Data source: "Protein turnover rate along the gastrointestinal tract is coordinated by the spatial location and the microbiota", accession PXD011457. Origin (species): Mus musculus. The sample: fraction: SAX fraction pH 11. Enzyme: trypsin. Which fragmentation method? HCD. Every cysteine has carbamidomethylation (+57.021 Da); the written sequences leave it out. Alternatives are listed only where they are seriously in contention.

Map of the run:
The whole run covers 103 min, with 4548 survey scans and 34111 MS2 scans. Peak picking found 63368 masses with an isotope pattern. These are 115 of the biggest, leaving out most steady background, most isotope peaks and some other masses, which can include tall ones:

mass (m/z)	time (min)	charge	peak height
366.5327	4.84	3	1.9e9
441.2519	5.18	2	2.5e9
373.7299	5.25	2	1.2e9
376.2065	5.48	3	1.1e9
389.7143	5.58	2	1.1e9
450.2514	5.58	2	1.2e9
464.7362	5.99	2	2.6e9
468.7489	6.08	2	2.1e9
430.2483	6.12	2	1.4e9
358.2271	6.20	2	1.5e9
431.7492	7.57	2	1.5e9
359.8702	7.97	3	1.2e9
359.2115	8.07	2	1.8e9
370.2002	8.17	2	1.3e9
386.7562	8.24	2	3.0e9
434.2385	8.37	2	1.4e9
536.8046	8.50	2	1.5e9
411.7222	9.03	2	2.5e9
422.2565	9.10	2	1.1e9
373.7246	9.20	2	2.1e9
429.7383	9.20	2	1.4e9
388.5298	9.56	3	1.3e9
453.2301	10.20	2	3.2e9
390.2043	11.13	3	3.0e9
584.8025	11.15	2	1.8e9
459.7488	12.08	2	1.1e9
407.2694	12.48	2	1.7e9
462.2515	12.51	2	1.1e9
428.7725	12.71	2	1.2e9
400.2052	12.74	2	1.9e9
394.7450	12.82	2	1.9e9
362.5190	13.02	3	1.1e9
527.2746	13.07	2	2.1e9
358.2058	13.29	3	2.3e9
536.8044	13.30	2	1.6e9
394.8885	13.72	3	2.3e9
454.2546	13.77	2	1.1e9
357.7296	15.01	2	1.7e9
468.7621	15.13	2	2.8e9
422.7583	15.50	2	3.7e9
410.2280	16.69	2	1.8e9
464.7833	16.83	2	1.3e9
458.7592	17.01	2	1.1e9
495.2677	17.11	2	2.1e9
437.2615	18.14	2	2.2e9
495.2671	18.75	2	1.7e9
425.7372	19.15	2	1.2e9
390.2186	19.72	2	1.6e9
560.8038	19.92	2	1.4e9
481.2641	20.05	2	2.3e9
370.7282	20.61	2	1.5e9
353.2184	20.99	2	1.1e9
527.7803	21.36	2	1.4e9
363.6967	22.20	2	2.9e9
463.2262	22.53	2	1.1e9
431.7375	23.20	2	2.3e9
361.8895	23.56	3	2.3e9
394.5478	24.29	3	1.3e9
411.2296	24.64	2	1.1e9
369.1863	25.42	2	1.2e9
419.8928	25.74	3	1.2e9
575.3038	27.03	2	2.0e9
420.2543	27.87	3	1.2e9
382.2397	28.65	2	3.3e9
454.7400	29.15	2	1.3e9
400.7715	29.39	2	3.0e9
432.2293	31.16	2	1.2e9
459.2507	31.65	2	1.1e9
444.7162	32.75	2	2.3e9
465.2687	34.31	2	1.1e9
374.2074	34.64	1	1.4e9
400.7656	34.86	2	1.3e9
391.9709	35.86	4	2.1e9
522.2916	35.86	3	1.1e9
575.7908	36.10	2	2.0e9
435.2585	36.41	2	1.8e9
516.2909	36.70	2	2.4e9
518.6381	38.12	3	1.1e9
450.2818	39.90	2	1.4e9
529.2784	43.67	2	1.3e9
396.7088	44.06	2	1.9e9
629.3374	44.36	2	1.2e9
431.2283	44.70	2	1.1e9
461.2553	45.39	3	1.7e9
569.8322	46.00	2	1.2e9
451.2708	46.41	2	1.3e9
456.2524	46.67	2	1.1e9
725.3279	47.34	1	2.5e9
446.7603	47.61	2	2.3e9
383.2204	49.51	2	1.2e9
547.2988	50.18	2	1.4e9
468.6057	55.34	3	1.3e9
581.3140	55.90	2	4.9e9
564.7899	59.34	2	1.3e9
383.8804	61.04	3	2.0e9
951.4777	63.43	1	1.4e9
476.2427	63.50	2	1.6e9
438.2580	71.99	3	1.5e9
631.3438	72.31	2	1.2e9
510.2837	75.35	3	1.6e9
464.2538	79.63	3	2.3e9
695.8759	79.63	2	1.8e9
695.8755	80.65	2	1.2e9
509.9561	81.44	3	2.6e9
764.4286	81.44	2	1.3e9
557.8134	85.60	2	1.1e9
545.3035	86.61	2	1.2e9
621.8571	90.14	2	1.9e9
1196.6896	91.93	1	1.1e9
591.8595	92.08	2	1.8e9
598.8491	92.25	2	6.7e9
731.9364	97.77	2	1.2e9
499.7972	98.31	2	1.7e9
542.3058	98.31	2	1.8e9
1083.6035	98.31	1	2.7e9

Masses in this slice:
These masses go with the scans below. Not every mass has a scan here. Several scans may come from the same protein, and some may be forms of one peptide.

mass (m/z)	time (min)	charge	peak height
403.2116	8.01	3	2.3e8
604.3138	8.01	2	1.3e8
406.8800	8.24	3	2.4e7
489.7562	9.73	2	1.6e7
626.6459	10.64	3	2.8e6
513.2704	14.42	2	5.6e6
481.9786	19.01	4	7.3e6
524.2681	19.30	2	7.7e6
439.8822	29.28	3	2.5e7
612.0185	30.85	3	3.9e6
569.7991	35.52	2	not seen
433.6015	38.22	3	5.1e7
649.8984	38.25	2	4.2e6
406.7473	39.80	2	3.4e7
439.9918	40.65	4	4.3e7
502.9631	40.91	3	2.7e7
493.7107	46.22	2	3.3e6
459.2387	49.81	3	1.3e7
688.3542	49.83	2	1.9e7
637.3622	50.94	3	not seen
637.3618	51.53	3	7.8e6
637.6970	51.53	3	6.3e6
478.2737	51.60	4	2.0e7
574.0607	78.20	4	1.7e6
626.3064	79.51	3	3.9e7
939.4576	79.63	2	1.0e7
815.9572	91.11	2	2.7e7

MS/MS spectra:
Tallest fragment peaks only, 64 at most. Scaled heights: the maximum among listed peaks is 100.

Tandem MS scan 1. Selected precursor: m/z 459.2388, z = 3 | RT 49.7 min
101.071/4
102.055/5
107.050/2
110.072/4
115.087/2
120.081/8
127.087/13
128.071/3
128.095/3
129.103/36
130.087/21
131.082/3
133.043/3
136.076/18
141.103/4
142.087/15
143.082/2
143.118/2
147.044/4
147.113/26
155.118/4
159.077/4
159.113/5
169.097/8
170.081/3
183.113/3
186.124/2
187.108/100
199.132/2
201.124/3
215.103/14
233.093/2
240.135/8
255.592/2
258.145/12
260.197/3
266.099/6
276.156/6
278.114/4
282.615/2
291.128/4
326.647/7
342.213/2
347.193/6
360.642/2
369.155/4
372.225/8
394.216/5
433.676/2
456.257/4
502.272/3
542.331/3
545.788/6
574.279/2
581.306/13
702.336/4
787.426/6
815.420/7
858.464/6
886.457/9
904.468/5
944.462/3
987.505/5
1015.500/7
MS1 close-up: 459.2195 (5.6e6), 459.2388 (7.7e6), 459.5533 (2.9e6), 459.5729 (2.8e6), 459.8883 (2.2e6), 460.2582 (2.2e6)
Candidate sequences: {"DVASVCRQLAEK": "near certain, 99%"}
Source protein: Methionine adenosyltransferase 2 subunit beta (Mat2b, Q99LB6)
Fragment ions: 101.071 Imm-Q | 102.055 Imm-E | 129.103 y1-H2O | 130.087 y1-NH3 | 131.082 int. AS-CO | 133.043 Imm-C(cam) | 147.113 y1 | 159.077 int. AS | 187.108 a2 | 215.103 b2 | 258.145 a3 | 276.156 y2 | 347.193 y3 | 502.272 y8 2+ | 545.788 y9 2+ | 581.306 y10 2+ | 886.457 y7-H2O | 904.468 y7

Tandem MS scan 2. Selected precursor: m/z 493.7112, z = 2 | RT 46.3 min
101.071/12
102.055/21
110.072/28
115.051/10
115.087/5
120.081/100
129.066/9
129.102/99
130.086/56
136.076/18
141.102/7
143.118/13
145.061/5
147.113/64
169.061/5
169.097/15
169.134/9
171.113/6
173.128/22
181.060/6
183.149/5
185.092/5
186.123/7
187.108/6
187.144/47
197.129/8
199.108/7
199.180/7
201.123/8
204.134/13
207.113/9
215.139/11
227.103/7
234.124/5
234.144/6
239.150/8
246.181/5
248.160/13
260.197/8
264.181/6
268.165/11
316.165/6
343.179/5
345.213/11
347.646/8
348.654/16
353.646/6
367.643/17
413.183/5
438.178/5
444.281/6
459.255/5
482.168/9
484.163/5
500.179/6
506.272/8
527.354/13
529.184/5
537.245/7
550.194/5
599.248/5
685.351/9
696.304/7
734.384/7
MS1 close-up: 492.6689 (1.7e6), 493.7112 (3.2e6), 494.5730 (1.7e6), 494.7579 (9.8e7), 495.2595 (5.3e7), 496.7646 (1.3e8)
Candidate sequences: unknown

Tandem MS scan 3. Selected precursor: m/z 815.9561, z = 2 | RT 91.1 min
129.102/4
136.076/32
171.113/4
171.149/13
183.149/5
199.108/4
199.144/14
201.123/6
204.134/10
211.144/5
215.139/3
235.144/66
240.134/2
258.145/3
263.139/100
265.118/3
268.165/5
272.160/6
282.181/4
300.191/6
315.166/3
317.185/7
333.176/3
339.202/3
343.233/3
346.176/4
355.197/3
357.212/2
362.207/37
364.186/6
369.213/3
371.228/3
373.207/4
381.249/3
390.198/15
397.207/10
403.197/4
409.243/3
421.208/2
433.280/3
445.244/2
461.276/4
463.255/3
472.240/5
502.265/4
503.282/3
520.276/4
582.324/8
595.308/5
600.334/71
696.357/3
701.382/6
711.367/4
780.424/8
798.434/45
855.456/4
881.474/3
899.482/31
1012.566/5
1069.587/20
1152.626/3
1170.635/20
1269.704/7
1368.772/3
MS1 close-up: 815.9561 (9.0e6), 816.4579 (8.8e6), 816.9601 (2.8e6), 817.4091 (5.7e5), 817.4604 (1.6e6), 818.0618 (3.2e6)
Candidate sequences: {"YVVVTGITPTPLGEGK": "near certain, 99%"}
Source protein: C-1-tetrahydrofolate synthase, cytoplasmic (Mthfd1, Q922D8)
Fragment ions: 129.102 y1-H2O | 136.076 Imm-Y | 171.113 int. GI | 171.149 int. VV-CO | 183.149 int. PL-CO | 199.108 int. TP | 199.144 int. VV | 201.123 int. VT | 204.134 y2 | 211.144 int. PL | 215.139 int. IT | 235.144 a2 | 240.134 int. VTG-H2O | 258.145 int. VTG | 263.139 b2 | 268.165 int. PLG | 272.160 int. TGI | 282.181 int. VVT-H2O | 300.191 int. VVT | 315.166 y3-H2O | 333.176 y3 | 357.212 int. VVTG | 362.207 b3 | 369.213 int. GITP | 371.228 int. VTGI | 373.207 int. TGIT | 390.198 y4 | 397.207 int. TPTP | 409.243 int. PTPL | 433.280 a4 | 461.276 b4 | 503.282 y5 | 582.324 y6-H2O | 595.308 int. PTPLGE | 600.334 y6 | 701.382 y7 | 780.424 y8-H2O | 798.434 y8 | 881.474 y9-H2O | 899.482 y9 | 1012.566 y10 | 1069.587 y11 | 1152.626 y12-H2O | 1170.635 y12 | 1269.704 y13 | 1368.772 y14

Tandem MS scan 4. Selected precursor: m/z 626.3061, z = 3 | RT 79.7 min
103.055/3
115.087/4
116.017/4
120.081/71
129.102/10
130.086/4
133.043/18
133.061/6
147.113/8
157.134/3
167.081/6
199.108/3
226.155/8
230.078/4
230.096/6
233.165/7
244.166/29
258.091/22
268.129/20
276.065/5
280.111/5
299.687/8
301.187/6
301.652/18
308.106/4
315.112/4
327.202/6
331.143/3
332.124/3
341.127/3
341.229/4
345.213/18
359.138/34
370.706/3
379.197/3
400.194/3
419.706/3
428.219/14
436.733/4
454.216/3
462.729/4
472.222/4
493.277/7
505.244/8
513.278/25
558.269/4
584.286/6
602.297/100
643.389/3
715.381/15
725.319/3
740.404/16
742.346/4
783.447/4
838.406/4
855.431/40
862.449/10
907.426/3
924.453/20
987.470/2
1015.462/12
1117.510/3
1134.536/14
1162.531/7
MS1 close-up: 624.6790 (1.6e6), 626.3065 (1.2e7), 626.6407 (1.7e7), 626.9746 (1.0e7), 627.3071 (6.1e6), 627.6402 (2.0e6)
Candidate sequences: {"LARGDLNDCFIPCTPK": "near certain, 99%"}
Source protein: C-1-tetrahydrofolate synthase, cytoplasmic (Mthfd1, Q922D8)
Fragment ions: 120.081 Imm-F | 129.102 y1-H2O | 130.086 y1-NH3 | 133.043 Imm-C(cam) | 147.113 y1 | 157.134 a2 | 199.108 int. TP | 226.155 y2-H2O | 230.078 int. ND | 230.096 int. PC-CO | 244.166 y2 | 258.091 int. PC | 276.065 int. DC | 280.111 int. CF-CO | 301.652 y5 2+ | 308.106 int. CF | 327.202 y3-H2O | 341.127 int. PCT-H2O | 341.229 b3 | 345.213 y3 | 359.138 int. PCT | 370.706 b7 2+ | 400.194 int. ARGD | 419.706 b8-NH3 2+ | 428.219 b8 2+ | 472.222 int. IPCT | 505.244 y4 | 513.278 b5 | 584.286 y5-H2O | 602.297 y5 | 715.381 y6 | 740.404 b7 | 838.406 b8-NH3 | 855.431 b8 | 862.449 y7 | 987.470 a9 | 1015.462 b9 | 1134.536 a10 | 1162.531 b10

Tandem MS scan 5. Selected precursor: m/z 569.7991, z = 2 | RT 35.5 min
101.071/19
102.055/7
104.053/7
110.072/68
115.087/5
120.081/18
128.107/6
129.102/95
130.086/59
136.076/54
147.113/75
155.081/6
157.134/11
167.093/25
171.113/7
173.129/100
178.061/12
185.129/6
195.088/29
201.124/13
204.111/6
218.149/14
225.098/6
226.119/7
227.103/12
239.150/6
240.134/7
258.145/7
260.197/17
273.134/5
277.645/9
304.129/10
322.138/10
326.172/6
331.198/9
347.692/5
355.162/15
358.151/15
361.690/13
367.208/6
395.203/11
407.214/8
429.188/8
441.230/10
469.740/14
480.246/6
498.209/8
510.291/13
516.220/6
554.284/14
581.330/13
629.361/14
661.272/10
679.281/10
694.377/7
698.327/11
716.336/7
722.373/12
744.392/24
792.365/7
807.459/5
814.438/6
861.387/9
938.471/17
Candidate sequences: {"TVGHYASYIK": "near certain, 99%"}
Source protein: DENN domain-containing protein 2D (Dennd2d, Q91VV4)
Fragment ions: 110.072 Imm-H | 129.102 y1-H2O | 130.086 y1-NH3 | 136.076 Imm-Y | 147.113 y1 | 167.093 int. GH-CO | 173.129 a2 | 195.088 int. GH | 201.124 b2 | 240.134 b3-H2O | 258.145 b3 | 260.197 y2 | 304.129 int. YAS-H2O | 322.138 int. YAS | 358.151 int. GHY | 367.208 a4 | 395.203 b4 | 429.188 int. GHYA | 441.230 y7 2+ | 469.740 y8 2+ | 510.291 y4 | 581.330 y5 | 698.327 b7-H2O | 716.336 b7 | 744.392 y6 | 861.387 b8-H2O | 938.471 y8

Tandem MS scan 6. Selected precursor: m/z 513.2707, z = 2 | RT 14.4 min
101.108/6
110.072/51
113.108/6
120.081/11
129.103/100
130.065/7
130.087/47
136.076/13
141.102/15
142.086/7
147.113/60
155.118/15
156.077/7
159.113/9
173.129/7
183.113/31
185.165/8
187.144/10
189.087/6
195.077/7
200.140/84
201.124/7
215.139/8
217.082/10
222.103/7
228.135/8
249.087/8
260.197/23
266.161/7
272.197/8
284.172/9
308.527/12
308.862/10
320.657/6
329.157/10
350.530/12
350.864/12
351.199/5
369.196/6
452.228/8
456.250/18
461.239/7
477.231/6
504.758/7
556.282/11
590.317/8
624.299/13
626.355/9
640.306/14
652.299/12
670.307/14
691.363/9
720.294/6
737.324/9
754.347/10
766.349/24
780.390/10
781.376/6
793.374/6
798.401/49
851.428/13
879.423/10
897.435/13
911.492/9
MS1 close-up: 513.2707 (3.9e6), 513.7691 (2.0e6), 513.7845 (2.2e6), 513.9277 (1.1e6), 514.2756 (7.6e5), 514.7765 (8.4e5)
Candidate sequences: {"NLGDRWHK": "very likely, 90%"}
Source protein: Ribose-5-phosphate isomerase (Rpia, P47968)
Fragment ions: 101.108 Imm-K | 110.072 Imm-H | 129.103 y1-H2O | 130.087 y1-NH3 | 147.113 y1 | 200.140 a2 | 228.135 b2 | 266.161 y2-H2O | 284.172 y2 | 329.157 int. GDR | 456.250 y7 2+ | 504.758 prec-NH3 2+ | 556.282 b5 | 626.355 y4 | 780.390 y6-H2O | 781.376 y6-NH3 | 798.401 y6 | 851.428 a7 | 879.423 b7 | 911.492 y7

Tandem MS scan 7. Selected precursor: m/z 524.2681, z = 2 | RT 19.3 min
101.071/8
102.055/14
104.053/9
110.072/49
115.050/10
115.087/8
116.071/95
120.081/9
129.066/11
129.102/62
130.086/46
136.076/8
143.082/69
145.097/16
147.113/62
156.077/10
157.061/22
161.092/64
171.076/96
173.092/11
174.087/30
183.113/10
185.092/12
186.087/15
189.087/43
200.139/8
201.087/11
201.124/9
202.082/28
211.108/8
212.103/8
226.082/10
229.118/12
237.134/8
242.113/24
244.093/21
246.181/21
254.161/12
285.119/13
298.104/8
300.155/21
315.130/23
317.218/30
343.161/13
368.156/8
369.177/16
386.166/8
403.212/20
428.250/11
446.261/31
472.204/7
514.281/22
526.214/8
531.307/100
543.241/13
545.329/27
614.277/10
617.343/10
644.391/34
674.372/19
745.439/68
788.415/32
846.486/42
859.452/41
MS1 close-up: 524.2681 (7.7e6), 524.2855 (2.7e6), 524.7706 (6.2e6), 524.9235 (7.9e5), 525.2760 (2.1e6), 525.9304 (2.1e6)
Candidate sequences: {"ENALSSEAVK": "very likely, 85%", "another sequence or form": "long shot, 15%"}
Source protein: Beta-gamma crystallin domain containing 3 (Crybg3, A0A338P6N4)
Fragment ions: 102.055 a1 | 129.102 y1-H2O | 130.086 y1-NH3 | 147.113 y1 | 226.082 b2-H2O | 244.093 b2 | 246.181 y2 | 298.104 b3-NH3 | 315.130 b3 | 317.218 y3 | 428.250 y4-H2O | 446.261 y4
Apparently also in the isolation window: NSTTLPRMK [z=2] - 202.082 b2 | 531.307 y4 | 644.391 y5 | 745.439 y6 | 846.486 y7

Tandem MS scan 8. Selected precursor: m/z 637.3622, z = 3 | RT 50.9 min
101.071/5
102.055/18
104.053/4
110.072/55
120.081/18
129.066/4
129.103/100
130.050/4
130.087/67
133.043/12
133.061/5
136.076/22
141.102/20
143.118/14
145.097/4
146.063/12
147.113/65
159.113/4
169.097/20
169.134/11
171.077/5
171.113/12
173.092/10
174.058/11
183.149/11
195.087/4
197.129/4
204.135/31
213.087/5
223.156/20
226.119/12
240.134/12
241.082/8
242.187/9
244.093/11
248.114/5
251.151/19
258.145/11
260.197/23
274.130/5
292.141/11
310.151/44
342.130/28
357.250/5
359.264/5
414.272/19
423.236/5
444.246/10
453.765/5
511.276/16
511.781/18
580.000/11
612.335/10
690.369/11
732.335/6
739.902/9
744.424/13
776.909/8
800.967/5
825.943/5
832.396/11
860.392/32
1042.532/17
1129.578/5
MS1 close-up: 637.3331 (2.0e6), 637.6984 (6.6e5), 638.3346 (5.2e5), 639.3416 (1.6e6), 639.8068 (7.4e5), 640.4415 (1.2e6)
Candidate sequences: {"ATHIKLPRTSTESEVLK": "very likely, 90%"}
Source protein: C-1-tetrahydrofolate synthase, cytoplasmic (Mthfd1, Q922D8)
Fragment ions: 102.055 Imm-E | 110.072 Imm-H | 129.103 y1-H2O | 130.087 y1-NH3 | 145.097 a2 | 147.113 y1 | 173.092 b2 | 242.187 y2-H2O | 260.197 y2 | 292.141 b3-H2O | 310.151 b3 | 359.264 y3 | 423.236 b4 | 580.000 y15 3+ | 744.424 y13 2+ | 800.967 y14 2+ | 825.943 b15 2+

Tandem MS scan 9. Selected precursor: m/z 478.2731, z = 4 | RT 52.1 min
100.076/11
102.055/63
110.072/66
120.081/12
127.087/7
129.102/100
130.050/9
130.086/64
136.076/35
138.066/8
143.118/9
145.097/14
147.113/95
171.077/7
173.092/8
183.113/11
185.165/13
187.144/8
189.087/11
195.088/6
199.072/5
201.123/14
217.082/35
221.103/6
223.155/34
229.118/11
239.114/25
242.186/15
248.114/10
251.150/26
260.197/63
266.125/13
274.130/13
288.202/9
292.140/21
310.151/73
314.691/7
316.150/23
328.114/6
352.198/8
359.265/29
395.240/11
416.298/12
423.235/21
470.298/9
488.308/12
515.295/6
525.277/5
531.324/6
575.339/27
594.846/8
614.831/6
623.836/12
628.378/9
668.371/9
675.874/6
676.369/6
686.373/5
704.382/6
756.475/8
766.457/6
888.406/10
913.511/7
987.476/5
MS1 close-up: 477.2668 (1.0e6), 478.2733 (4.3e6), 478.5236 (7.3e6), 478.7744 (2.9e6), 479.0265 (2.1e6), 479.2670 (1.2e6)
The same neutral mass as scan 8, in a different charge state. The peaks in common include scan 8's b2, b3, b4, y1, y2 and y3.
Candidate sequences: {"ATHIKLPRTSTESEVLK": "near certain, 99%"}
Source protein: C-1-tetrahydrofolate synthase, cytoplasmic (Mthfd1, Q922D8)
Fragment ions: 102.055 Imm-E | 110.072 Imm-H | 129.102 y1-H2O | 130.086 y1-NH3 | 145.097 a2 | 147.113 y1 | 171.077 int. TS-H2O | 173.092 b2 | 189.087 int. TS | 199.072 int. ES-H2O | 201.123 int. EV-CO | 217.082 int. ES | 221.103 int. TH-H2O | 223.155 int. HI-CO | 229.118 int. EV | 239.114 int. TH | 242.186 y2-H2O | 251.150 int. HI | 260.197 y2 | 292.140 b3-H2O | 310.151 b3 | 316.150 int. SEV | 352.198 int. THI | 359.265 y3 | 395.240 a4 | 423.235 b4 | 470.298 y4-H2O | 488.308 y4 | 575.339 y5 | 594.846 b11-H2O 2+ | 614.831 y11-H2O 2+ | 623.836 y11 2+ | 668.371 b12 2+ | 686.373 y6-H2O | 704.382 y6

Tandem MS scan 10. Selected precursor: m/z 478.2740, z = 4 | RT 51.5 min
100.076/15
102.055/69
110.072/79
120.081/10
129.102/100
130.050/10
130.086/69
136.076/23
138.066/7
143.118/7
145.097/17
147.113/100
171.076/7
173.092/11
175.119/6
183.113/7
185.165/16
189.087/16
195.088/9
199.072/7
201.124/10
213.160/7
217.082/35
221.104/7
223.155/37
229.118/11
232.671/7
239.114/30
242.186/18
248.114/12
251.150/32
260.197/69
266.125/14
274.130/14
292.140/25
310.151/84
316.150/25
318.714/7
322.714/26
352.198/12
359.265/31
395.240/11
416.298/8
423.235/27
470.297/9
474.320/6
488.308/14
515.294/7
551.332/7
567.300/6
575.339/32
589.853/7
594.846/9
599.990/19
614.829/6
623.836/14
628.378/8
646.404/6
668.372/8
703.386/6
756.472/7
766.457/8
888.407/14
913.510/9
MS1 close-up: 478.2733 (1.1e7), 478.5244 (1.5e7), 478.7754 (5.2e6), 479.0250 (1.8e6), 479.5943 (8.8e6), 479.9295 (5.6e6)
The same neutral mass as scan 8, at another charge. The peaks in common include that scan's b2, b3, b4, y1, y2 and y3.
Candidate sequences: {"ATHIKLPRTSTESEVLK": "near certain, 99%"}
Source protein: C-1-tetrahydrofolate synthase, cytoplasmic (Mthfd1, Q922D8)
Fragment ions: 102.055 Imm-E | 110.072 Imm-H | 129.102 y1-H2O | 130.086 y1-NH3 | 145.097 a2 | 147.113 y1 | 171.076 int. TS-H2O | 173.092 b2 | 185.165 int. VL-CO | 189.087 int. TS | 199.072 int. ES-H2O | 201.124 int. EV-CO | 213.160 int. VL | 217.082 int. ES | 221.104 int. TH-H2O | 223.155 int. HI-CO | 229.118 int. EV | 239.114 int. TH | 242.186 y2-H2O | 251.150 int. HI | 260.197 y2 | 292.140 b3-H2O | 310.151 b3 | 316.150 int. SEV | 352.198 int. THI | 359.265 y3 | 395.240 a4 | 423.235 b4 | 470.297 y4-H2O | 488.308 y4 | 551.332 b5 | 575.339 y5 | 594.846 b11-H2O 2+ | 614.829 y11-H2O 2+ | 623.836 y11 2+ | 646.404 b6-H2O | 668.372 b12 2+

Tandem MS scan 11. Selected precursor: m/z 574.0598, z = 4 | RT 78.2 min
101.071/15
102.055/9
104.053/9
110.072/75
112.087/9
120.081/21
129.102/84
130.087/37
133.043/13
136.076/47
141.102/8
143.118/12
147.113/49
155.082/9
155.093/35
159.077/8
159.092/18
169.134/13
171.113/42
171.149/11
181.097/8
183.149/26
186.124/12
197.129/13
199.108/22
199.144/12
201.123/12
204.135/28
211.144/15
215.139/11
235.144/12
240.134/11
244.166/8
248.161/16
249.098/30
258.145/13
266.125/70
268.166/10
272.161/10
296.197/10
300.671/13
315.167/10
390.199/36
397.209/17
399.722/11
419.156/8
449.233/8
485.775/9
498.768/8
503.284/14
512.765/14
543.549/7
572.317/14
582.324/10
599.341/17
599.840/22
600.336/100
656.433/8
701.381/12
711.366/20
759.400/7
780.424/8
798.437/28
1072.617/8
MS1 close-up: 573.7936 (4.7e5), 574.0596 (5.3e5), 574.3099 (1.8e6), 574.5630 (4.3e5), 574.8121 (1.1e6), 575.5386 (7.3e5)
Relative to scan 3, the neutral mass is about 662.31 Da heavier. Recurring here: scan 3's y2, y4, y5, y6, y7 and y8.
Candidate sequences: {"HQPDGKYVVVTGITPTPLGEGK": "very likely, 90%"}
Source protein: C-1-tetrahydrofolate synthase, cytoplasmic (Mthfd1, Q922D8)
Fragment ions: 101.071 Imm-Q | 102.055 Imm-E | 110.072 Imm-H | 129.102 y1-H2O | 130.087 y1-NH3 | 136.076 Imm-Y | 143.118 int. GI-CO | 147.113 y1 | 159.077 int. TG | 171.113 int. GI | 171.149 int. VV-CO | 181.097 int. TP-H2O | 183.149 int. PL-CO | 186.124 y2-H2O | 197.129 int. IT-H2O | 199.108 int. TP | 199.144 int. VV | 201.123 int. VT | 204.135 y2 | 211.144 int. PL | 215.139 int. IT | 240.134 int. VTG-H2O | 249.098 b2-NH3 | 258.145 int. VTG | 266.125 b2 | 268.166 int. PLG | 272.161 int. TGI | 300.671 y6 2+ | 315.167 y3-H2O | 390.199 y4 | 397.209 int. TPTP | 399.722 y8 2+ | 503.284 y5 | 512.765 b9 2+ | 582.324 y6-H2O | 600.336 y6 | 701.381 y7 | 780.424 y8-H2O | 798.437 y8

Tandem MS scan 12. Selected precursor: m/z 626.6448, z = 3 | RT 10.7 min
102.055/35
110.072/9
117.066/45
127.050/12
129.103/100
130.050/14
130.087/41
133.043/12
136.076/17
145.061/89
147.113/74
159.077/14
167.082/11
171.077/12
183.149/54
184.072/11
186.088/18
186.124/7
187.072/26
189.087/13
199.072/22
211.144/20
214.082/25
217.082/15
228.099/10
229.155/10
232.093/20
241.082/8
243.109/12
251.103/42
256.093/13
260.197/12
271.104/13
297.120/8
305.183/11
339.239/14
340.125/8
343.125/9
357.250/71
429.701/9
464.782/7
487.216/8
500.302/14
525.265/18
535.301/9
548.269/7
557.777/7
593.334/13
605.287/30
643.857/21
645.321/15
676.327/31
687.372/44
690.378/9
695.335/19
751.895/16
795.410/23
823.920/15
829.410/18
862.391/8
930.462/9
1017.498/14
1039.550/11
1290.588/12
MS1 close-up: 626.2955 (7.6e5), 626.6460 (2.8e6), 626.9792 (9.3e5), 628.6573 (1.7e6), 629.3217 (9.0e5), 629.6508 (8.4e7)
Candidate sequences: {"SGSGSESTGAEERSAKPIK": "near certain, 99%"}
Source protein: E3 ubiquitin-protein ligase TRIP12 (Trip12, G5E870)
Fragment ions: 102.055 Imm-E | 117.066 a2 | 127.050 b2-H2O | 129.103 y1-H2O | 130.087 y1-NH3 | 145.061 b2 | 147.113 y1 | 159.077 int. TG | 171.077 int. ST-H2O | 183.149 int. PI-CO | 189.087 int. ST | 199.072 int. SE-H2O | 211.144 int. PI | 214.082 b3-H2O | 217.082 int. SE | 232.093 b3 | 260.197 y2 | 271.104 b4-H2O | 339.239 y3-H2O | 357.250 y3 | 464.782 y8 2+ | 593.334 y11 2+ | 643.857 y12 2+ | 687.372 y13 2+ | 751.895 y14 2+ | 795.410 y15 2+ | 823.920 y16 2+

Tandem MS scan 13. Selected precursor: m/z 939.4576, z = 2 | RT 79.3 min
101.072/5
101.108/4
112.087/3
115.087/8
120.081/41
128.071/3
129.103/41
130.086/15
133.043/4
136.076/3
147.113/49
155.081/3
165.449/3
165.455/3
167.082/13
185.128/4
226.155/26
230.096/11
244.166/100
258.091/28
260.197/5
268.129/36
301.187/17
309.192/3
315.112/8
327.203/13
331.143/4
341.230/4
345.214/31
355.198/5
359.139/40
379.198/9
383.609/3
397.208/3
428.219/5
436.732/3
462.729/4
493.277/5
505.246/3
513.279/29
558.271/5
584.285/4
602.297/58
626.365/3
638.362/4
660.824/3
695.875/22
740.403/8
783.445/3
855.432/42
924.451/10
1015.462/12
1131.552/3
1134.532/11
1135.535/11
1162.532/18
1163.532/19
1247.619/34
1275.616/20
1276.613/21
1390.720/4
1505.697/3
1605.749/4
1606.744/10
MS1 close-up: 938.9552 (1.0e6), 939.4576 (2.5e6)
Candidate sequences: {"LARGDLNDCFIPCTPK isolated at M+1": "near certain, 99%"}
Source protein: C-1-tetrahydrofolate synthase, cytoplasmic (Mthfd1, Q922D8)
Fragment ions: 101.108 Imm-K | 112.087 Imm-R-NH3 | 120.081 Imm-F | 129.103 y1-H2O | 130.086 y1-NH3 | 133.043 Imm-C(cam) | 147.113 y1 | 185.128 b2 | 226.155 y2-H2O | 230.096 int. PC-CO | 244.166 y2 | 258.091 int. PC | 327.203 y3-H2O | 341.230 b3 | 345.214 y3 | 359.139 int. PCT | 428.219 b8 2+ | 505.246 y4 | 513.279 b5 | 584.285 y5-H2O | 602.297 y5 | 626.365 b6 | 740.403 b7 | 855.432 b8 | 1015.462 b9 | 1134.532 a10 | 1135.535 a10 M+1 | 1162.532 b10 | 1163.532 b10 M+1 | 1247.619 a11 | 1275.616 b11 | 1276.613 b11 M+1

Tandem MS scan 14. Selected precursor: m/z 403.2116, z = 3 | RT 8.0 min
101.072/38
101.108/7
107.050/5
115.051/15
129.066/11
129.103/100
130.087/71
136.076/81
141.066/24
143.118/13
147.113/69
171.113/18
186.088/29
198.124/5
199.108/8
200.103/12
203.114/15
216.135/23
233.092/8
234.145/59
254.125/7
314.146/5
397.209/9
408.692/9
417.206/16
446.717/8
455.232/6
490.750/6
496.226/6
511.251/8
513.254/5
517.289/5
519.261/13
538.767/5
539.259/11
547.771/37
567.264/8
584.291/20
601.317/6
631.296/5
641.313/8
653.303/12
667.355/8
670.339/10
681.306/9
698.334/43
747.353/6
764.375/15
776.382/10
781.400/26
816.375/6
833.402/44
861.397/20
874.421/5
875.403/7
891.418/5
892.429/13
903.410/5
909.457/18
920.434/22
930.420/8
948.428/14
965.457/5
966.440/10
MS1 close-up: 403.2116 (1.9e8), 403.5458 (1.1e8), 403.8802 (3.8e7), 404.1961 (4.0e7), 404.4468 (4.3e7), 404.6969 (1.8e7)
Candidate sequences: {"IGGAQNRNYSK": "near certain, 99%"}
Source protein: Macrophage migration inhibitory factor (Mif, P34884)
Fragment ions: 101.072 Imm-Q | 101.108 Imm-K | 115.051 int. GG | 129.066 int. GA | 129.103 y1-H2O | 130.087 y1-NH3 | 136.076 Imm-Y | 143.118 a2 | 147.113 y1 | 171.113 b2 | 186.088 int. GGA | 199.108 y3 2+ | 200.103 int. AQ | 216.135 y2-H2O | 234.145 y2 | 314.146 int. AQN | 397.209 y3 | 446.717 y7-NH3 2+ | 455.232 y7 2+ | 490.750 y8 2+ | 511.251 y4 | 513.254 int. QNRN | 519.261 y9 2+ | 538.767 y10-H2O 2+ | 539.259 y10-NH3 2+ | 547.771 y10 2+ | 667.355 y5 | 764.375 y6-NH3 | 781.400 y6 | 892.429 y7-NH3 | 909.457 y7

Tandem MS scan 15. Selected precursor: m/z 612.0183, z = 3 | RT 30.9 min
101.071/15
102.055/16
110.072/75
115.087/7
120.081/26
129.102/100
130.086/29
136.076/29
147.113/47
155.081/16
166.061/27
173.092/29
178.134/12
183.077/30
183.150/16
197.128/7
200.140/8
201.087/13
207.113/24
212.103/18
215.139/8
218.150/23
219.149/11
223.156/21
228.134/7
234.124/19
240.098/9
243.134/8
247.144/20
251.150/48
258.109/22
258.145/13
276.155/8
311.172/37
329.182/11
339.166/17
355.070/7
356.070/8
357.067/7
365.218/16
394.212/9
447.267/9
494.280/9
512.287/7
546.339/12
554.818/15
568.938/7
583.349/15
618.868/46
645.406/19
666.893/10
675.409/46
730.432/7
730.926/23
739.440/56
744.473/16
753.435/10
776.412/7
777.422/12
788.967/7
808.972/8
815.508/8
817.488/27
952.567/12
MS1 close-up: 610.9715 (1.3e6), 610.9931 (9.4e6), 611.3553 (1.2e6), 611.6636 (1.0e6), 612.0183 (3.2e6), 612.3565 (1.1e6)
Candidate sequences: {"EAGVQIAGRHAVVVGRSK": "near certain, 99%"}
Source protein: C-1-tetrahydrofolate synthase, cytoplasmic (Mthfd1, Q922D8)
Fragment ions: 101.071 Imm-Q | 102.055 a1 | 110.072 Imm-H | 129.102 y1-H2O | 130.086 y1-NH3 | 147.113 y1 | 173.092 a2 | 183.077 b2-H2O | 200.140 int. VQ-CO | 201.087 b2 | 228.134 int. VQ | 240.098 b3-H2O | 258.109 b3 | 339.166 b4-H2O | 447.267 y4 | 546.339 y5 | 583.349 y11 2+ | 618.868 y12 2+ | 645.406 y6 | 666.893 y13-NH3 2+ | 675.409 y13 2+ | 730.432 y14-H2O 2+ | 730.926 y14-NH3 2+ | 739.440 y14 2+ | 744.473 y7 | 788.967 y15 2+ | 808.972 y16-NH3 2+ | 815.508 y8 | 817.488 y16 2+ | 952.567 y9

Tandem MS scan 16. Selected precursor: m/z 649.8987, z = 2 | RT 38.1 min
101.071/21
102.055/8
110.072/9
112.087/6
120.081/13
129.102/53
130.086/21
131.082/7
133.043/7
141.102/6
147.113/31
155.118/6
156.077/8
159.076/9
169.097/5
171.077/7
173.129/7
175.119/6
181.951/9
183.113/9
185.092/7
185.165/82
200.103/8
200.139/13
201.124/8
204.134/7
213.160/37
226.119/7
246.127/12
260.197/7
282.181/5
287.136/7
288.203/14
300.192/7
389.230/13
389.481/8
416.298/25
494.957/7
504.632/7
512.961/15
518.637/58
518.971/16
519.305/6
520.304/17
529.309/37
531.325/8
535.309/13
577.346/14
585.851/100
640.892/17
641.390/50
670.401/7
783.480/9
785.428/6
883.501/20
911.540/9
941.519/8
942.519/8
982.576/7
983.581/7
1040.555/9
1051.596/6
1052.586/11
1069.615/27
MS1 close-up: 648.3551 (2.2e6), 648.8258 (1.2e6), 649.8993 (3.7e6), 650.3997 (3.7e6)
Candidate sequences: {"LVSAQIRDRLK": "near certain, 99%"}
Source protein: C-1-tetrahydrofolate synthase, cytoplasmic (Mthfd1, Q922D8)
Fragment ions: 101.071 Imm-Q | 112.087 Imm-R-NH3 | 129.102 y1-H2O | 130.086 y1-NH3 | 147.113 y1 | 185.165 a2 | 213.160 b2 | 260.197 y2 | 282.181 b3-H2O | 287.136 int. SAQ | 300.192 b3 | 416.298 y3 | 520.304 b9 2+ | 531.325 y4 | 535.309 y9-NH3 2+ | 640.892 prec-H2O 2+ | 641.390 prec-NH3 2+ | 670.401 y5-NH3 | 783.480 y6-NH3 | 883.501 b8 | 911.540 y7-NH3 | 982.576 y8-NH3 | 983.581 y8-NH3 M+1 | 1069.615 y9-NH3

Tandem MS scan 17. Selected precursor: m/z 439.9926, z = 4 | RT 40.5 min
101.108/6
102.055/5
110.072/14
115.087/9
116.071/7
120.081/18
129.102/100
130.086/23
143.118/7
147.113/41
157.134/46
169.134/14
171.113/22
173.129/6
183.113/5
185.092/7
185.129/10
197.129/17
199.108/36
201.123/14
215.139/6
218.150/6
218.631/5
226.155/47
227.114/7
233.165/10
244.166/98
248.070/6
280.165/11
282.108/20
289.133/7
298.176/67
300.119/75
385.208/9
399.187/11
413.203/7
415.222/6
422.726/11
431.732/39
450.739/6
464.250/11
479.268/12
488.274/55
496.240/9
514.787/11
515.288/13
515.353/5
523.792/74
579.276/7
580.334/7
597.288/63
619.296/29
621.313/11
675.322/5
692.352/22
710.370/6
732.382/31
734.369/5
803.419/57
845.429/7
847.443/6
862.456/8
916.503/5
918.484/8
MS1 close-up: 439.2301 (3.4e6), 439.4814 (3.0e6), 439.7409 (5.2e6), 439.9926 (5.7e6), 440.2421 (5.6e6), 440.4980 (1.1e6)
Candidate sequences: {"TPVPSDIAISRSCKPK isolated at M+1": "near certain, 99%"}
Source protein: C-1-tetrahydrofolate synthase, cytoplasmic (Mthfd1, Q922D8)
Fragment ions: 101.108 Imm-K | 129.102 y1-H2O | 130.086 y1-NH3 | 147.113 y1 | 157.134 int. IA-CO | 169.134 int. PV-CO | 171.113 a2 | 173.129 int. IS-CO | 183.113 int. IS-H2O | 185.092 int. PS | 185.129 int. IA | 197.129 int. PV | 199.108 b2 | 201.123 int. IS | 226.155 y2-H2O | 244.166 y2 | 248.070 int. SC | 280.165 b3-H2O | 282.108 int. PSD-H2O | 289.133 int. CK | 298.176 b3 | 300.119 int. PSD | 399.187 int. VPSD | 413.203 int. PSDI | 422.726 y7-H2O 2+ | 431.732 y7 2+ | 464.250 b5-H2O | 479.268 y8-H2O 2+ | 488.274 y8 2+ | 496.240 int. PVPSD | 514.787 y9-H2O 2+ | 515.288 y9-H2O 2+ M+1 | 523.792 y9 2+ | 579.276 b6-H2O | 580.334 y10 2+ | 597.288 b6 | 710.370 b7 | 845.429 y7-NH3 | 862.456 y7

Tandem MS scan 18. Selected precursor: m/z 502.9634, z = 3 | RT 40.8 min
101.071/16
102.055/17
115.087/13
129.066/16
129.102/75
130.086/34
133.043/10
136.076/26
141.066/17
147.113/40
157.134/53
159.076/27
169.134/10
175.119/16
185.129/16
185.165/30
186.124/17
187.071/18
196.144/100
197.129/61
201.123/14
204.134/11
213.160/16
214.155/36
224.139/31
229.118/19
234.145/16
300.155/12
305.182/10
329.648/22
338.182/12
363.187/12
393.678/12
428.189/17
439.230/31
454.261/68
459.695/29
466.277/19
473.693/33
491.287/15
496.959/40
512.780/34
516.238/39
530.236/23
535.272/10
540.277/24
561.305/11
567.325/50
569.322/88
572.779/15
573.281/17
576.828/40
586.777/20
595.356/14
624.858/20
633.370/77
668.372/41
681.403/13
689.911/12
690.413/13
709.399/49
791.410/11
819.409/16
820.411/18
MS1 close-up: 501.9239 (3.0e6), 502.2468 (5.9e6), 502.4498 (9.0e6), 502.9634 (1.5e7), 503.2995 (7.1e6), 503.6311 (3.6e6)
Candidate sequences: {"QLLTRNLTTYRK": "near certain, 99%"}
Source protein: Coronin-2A (Coro2a, Q8C0P5)
Fragment ions: 101.071 a1 | 129.102 y1-H2O | 130.086 y1-NH3 | 136.076 Imm-Y | 147.113 y1 | 214.155 a2 | 224.139 b2-H2O | 466.277 y3 | 496.959 prec-H2O 3+ | 567.325 y4 | 576.828 y9 2+ | 595.356 b5-NH3 | 624.858 y10-NH3 2+ | 633.370 y10 2+ | 668.372 y5 | 681.403 y11-NH3 2+ | 689.911 y11 2+ | 690.413 y11 2+ M+1 | 709.399 b6-NH3

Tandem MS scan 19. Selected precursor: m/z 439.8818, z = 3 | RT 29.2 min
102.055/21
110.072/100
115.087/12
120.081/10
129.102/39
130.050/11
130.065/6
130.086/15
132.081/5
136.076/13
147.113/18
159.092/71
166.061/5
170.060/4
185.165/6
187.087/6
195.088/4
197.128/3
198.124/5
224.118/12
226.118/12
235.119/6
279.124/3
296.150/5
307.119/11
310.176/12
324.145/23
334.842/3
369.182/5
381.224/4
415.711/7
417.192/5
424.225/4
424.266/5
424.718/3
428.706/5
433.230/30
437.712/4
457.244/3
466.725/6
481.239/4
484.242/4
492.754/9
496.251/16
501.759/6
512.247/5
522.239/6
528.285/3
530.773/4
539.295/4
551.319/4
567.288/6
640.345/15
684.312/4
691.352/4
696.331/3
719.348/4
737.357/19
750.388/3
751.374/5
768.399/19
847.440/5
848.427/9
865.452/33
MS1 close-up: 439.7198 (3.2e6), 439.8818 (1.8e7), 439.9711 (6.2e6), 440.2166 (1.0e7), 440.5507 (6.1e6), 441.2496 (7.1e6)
Candidate sequences: {"(ac)-SWHPQYRSSK": "near certain, 99%"}
Source protein: Coronin-2A (Coro2a, Q8C0P5)
Fragment ions: 102.055 a1 | 110.072 Imm-H | 129.102 y1-H2O | 130.050 b1 | 130.086 y1-NH3 | 136.076 Imm-Y | 147.113 y1 | 159.092 Imm-W | 198.124 int. PQ-CO | 226.118 int. PQ | 235.119 int. HP | 296.150 int. WH-CO | 324.145 int. WH | 334.842 y8 3+ | 424.225 y7-H2O 2+ | 424.718 y7-NH3 2+ | 433.230 y7 2+ | 492.754 y8-H2O 2+ | 501.759 y8 2+ | 640.345 y5 | 719.348 int. PQYRSS | 750.388 y6-H2O | 751.374 y6-NH3 | 768.399 y6 | 847.440 y7-H2O | 848.427 y7-NH3 | 865.452 y7

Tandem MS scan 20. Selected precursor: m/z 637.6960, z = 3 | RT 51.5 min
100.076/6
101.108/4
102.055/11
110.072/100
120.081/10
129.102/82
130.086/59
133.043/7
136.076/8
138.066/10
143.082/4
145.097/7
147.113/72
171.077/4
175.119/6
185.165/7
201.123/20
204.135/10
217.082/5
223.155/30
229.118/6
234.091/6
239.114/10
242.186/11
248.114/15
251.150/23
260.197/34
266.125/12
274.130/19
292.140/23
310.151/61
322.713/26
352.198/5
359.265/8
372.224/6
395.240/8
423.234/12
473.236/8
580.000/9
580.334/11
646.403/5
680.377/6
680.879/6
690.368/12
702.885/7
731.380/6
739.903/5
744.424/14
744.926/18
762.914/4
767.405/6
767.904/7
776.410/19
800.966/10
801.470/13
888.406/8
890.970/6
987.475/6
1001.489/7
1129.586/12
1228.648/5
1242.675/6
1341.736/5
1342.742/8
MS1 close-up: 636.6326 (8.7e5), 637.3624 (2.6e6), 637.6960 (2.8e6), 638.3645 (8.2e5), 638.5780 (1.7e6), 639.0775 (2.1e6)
Candidate sequences: {"ATHIKLPRTSTESEVLK isolated at M+1": "very likely, 90%"}
Source protein: C-1-tetrahydrofolate synthase, cytoplasmic (Mthfd1, Q922D8)
Fragment ions: 101.108 Imm-K | 102.055 Imm-E | 110.072 Imm-H | 129.102 y1-H2O | 130.086 y1-NH3 | 145.097 a2 | 147.113 y1 | 201.123 int. EV-CO | 217.082 int. ES | 223.155 int. HI-CO | 229.118 int. EV | 239.114 int. TH | 242.186 y2-H2O | 251.150 int. HI | 260.197 y2 | 292.140 b3-H2O | 310.151 b3 | 352.198 int. THI | 359.265 y3 | 395.240 a4 | 423.234 b4 | 580.000 y15 3+ | 580.334 y15 3+ M+1 | 646.403 b6-H2O | 680.377 y12 2+ | 680.879 y12 2+ M+1 | 702.885 b13-H2O 2+ | 744.424 y13 2+ | 744.926 y13 2+ M+1 | 767.405 b14-H2O 2+ | 767.904 b14-H2O 2+ M+1 | 776.410 b14 2+ | 800.966 y14 2+ | 801.470 y14 2+ M+1 | 1228.648 y11-H2O | 1341.736 y12-H2O | 1342.742 y12-H2O M+1

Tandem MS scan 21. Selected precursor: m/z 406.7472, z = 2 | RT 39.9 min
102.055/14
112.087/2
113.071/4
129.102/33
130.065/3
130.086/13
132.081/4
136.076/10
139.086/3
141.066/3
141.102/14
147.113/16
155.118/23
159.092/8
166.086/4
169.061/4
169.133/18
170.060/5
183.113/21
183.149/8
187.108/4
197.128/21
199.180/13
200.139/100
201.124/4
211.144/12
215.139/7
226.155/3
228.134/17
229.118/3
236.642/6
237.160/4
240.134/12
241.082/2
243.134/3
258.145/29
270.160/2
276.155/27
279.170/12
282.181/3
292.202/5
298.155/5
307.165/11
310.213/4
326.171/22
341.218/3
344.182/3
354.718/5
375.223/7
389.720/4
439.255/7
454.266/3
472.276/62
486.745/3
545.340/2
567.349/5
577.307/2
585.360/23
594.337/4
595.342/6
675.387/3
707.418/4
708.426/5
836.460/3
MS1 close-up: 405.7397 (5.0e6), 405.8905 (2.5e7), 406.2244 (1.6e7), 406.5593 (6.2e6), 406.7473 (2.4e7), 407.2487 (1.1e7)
Candidate sequences: {"NILPVEK": "near certain, 99%"}
Source protein: Acyl-coenzyme A amino acid N-acyltransferase 1 (Acnat1, A2AKK5) (or a close relative)
Fragment ions: 102.055 Imm-E | 129.102 y1-H2O | 130.086 y1-NH3 | 147.113 y1 | 169.133 int. PV-CO | 183.149 int. LP-CO | 197.128 int. PV | 200.139 a2 | 201.124 int. VE-CO | 211.144 int. LP | 228.134 b2 | 229.118 int. VE | 236.642 y4 2+ | 258.145 y2-H2O | 276.155 y2 | 310.213 int. LPV | 326.171 int. PVE | 341.218 b3 | 375.223 y3 | 439.255 int. LPVE | 454.266 y4-H2O | 472.276 y4 | 567.349 y5-H2O | 585.360 y5

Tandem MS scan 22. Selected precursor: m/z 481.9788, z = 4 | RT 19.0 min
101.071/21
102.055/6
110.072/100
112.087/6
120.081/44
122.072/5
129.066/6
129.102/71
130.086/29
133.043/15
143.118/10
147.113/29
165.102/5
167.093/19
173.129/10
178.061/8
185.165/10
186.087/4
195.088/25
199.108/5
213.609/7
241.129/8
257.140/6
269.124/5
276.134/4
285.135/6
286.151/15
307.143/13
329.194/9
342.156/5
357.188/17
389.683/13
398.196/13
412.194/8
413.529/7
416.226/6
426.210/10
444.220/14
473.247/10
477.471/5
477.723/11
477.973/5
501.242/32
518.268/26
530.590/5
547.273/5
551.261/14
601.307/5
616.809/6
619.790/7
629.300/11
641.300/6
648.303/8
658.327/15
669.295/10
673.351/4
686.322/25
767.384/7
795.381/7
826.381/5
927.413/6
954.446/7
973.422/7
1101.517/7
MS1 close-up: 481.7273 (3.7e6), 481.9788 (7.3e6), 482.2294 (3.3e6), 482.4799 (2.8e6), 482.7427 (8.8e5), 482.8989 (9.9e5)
Candidate sequences: {"REASGQGHFQERSFCK isolated at M+1": "near certain, 99%"}
Source protein: DENN domain-containing protein 2D (Dennd2d, Q91VV4)
Fragment ions: 101.071 Imm-Q | 102.055 Imm-E | 110.072 Imm-H | 112.087 Imm-R-NH3 | 120.081 Imm-F | 129.102 y1-H2O | 130.086 y1-NH3 | 133.043 Imm-C(cam) | 147.113 y1 | 167.093 int. GH-CO | 186.087 int. GQ | 195.088 int. GH | 213.609 b4-H2O 2+ | 257.140 int. HF-CO | 269.124 b2-NH3 | 276.134 y6 3+ | 285.135 int. HF | 286.151 b2 | 307.143 y2 | 329.194 a3 | 342.156 int. GHF | 357.188 b3 | 412.194 b8 2+ | 413.529 y9 3+ | 416.226 a4 | 426.210 b4-H2O | 444.220 b4 | 473.247 a5 | 477.471 prec-NH3 4+ | 477.723 y7 2+ | 501.242 b5 | 551.261 y8 2+ | 601.307 a6 | 619.790 y9 2+ | 629.300 b6 | 648.303 y10 2+ | 658.327 a7 | 669.295 b7-NH3 | 686.322 b7 | 826.381 y6 | 954.446 y7 | 1101.517 y8

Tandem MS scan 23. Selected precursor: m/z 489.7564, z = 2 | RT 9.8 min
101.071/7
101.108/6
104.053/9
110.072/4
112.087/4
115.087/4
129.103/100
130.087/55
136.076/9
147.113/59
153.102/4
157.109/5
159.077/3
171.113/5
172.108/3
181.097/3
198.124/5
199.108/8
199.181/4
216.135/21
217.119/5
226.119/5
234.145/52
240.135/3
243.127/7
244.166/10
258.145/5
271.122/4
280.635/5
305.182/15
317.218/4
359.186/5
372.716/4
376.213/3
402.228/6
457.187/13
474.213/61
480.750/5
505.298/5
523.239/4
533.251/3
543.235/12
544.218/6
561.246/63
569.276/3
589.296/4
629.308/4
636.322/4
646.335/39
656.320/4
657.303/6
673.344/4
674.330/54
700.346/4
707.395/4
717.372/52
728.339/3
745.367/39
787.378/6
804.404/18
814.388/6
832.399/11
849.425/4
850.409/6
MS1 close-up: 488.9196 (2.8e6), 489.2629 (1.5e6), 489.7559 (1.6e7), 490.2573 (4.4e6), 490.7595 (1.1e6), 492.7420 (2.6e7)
Candidate sequences: {"RMADSLASK": "near certain, 99%"}
Source protein: BET1-like protein (Bet1l, O35153)
Fragment ions: 101.108 Imm-K | 104.053 Imm-M | 112.087 Imm-R-NH3 | 129.103 y1-H2O | 130.087 y1-NH3 | 147.113 y1 | 159.077 int. AS | 216.135 y2-H2O | 217.119 y2-NH3 | 234.145 y2 | 271.122 b2-NH3 | 305.182 y3 | 359.186 b3 | 457.187 b4-NH3 | 474.213 b4 | 480.750 prec-H2O 2+ | 505.298 y5 | 533.251 a5 | 543.235 b5-H2O | 544.218 b5-NH3 | 561.246 b5 | 646.335 a6 | 656.320 b6-H2O | 657.303 b6-NH3 | 674.330 b6 | 717.372 a7 | 728.339 b7-NH3 | 745.367 b7 | 804.404 a8 | 814.388 b8-H2O | 832.399 b8

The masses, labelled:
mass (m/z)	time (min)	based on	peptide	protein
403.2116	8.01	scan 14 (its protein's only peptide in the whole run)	IGGAQNRNYSK	Mif (rests on one peptide)
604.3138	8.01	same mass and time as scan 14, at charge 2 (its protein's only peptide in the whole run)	IGGAQNRNYSK	Mif (rests on one peptide)
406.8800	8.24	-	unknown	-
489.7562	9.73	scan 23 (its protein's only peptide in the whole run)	RMADSLASK	Bet1l (rests on one peptide)
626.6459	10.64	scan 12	SGSGSESTGAEERSAKPIK	Trip12
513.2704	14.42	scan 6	NLGDRWHK	Rpia
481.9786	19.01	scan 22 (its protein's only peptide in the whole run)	REASGQGHFQERSFCK isolated at M+1	Dennd2d (rests on one peptide)
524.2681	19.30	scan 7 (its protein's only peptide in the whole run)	ENALSSEAVK	Crybg3 (rests on one peptide)
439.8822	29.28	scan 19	(ac)-SWHPQYRSSK	Coro2a
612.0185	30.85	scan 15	EAGVQIAGRHAVVVGRSK	Mthfd1
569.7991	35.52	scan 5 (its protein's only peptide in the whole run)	TVGHYASYIK	Dennd2d (rests on one peptide)
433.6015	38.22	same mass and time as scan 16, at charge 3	LVSAQIRDRLK	Mthfd1
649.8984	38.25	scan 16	LVSAQIRDRLK	Mthfd1
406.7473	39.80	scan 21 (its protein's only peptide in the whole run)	NILPVEK	Acnat1 (or a close relative) (rests on one peptide)
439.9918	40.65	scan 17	TPVPSDIAISRSCKPK isolated at M+1	Mthfd1
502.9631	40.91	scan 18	QLLTRNLTTYRK	Coro2a
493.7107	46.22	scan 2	unknown	-
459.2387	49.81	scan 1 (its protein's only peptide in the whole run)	DVASVCRQLAEK	Mat2b (rests on one peptide)
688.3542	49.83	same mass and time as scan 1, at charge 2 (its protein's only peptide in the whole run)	DVASVCRQLAEK	Mat2b (rests on one peptide)
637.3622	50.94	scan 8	ATHIKLPRTSTESEVLK	Mthfd1
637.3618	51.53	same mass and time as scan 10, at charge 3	ATHIKLPRTSTESEVLK	Mthfd1
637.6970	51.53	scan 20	ATHIKLPRTSTESEVLK isolated at M+1	Mthfd1
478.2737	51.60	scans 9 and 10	ATHIKLPRTSTESEVLK	Mthfd1
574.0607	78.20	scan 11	HQPDGKYVVVTGITPTPLGEGK	Mthfd1
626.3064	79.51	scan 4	LARGDLNDCFIPCTPK	Mthfd1
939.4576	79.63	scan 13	LARGDLNDCFIPCTPK isolated at M+1	Mthfd1
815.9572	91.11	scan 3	YVVVTGITPTPLGEGK	Mthfd1

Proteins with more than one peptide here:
- Scans 3, 4, 8, 9, 10, 11, 13, 15, 16, 17 and 20: 7 peptides of C-1-tetrahydrofolate synthase, cytoplasmic (Mthfd1, Q922D8). These scans cover residues 11-21, 67-83, 135-150, 158-175, 314-329 and 365-386 of its 935 residues.
- Scans 5 and 22: 2 peptides of DENN domain-containing protein 2D (Dennd2d, Q91VV4). These scans cover residues 386-411 of its 469 residues.
- Scans 18 and 19: 2 peptides of Coronin-2A (Coro2a, Q8C0P5). These scans cover residues 2-11 and 115-126 of its 524 residues.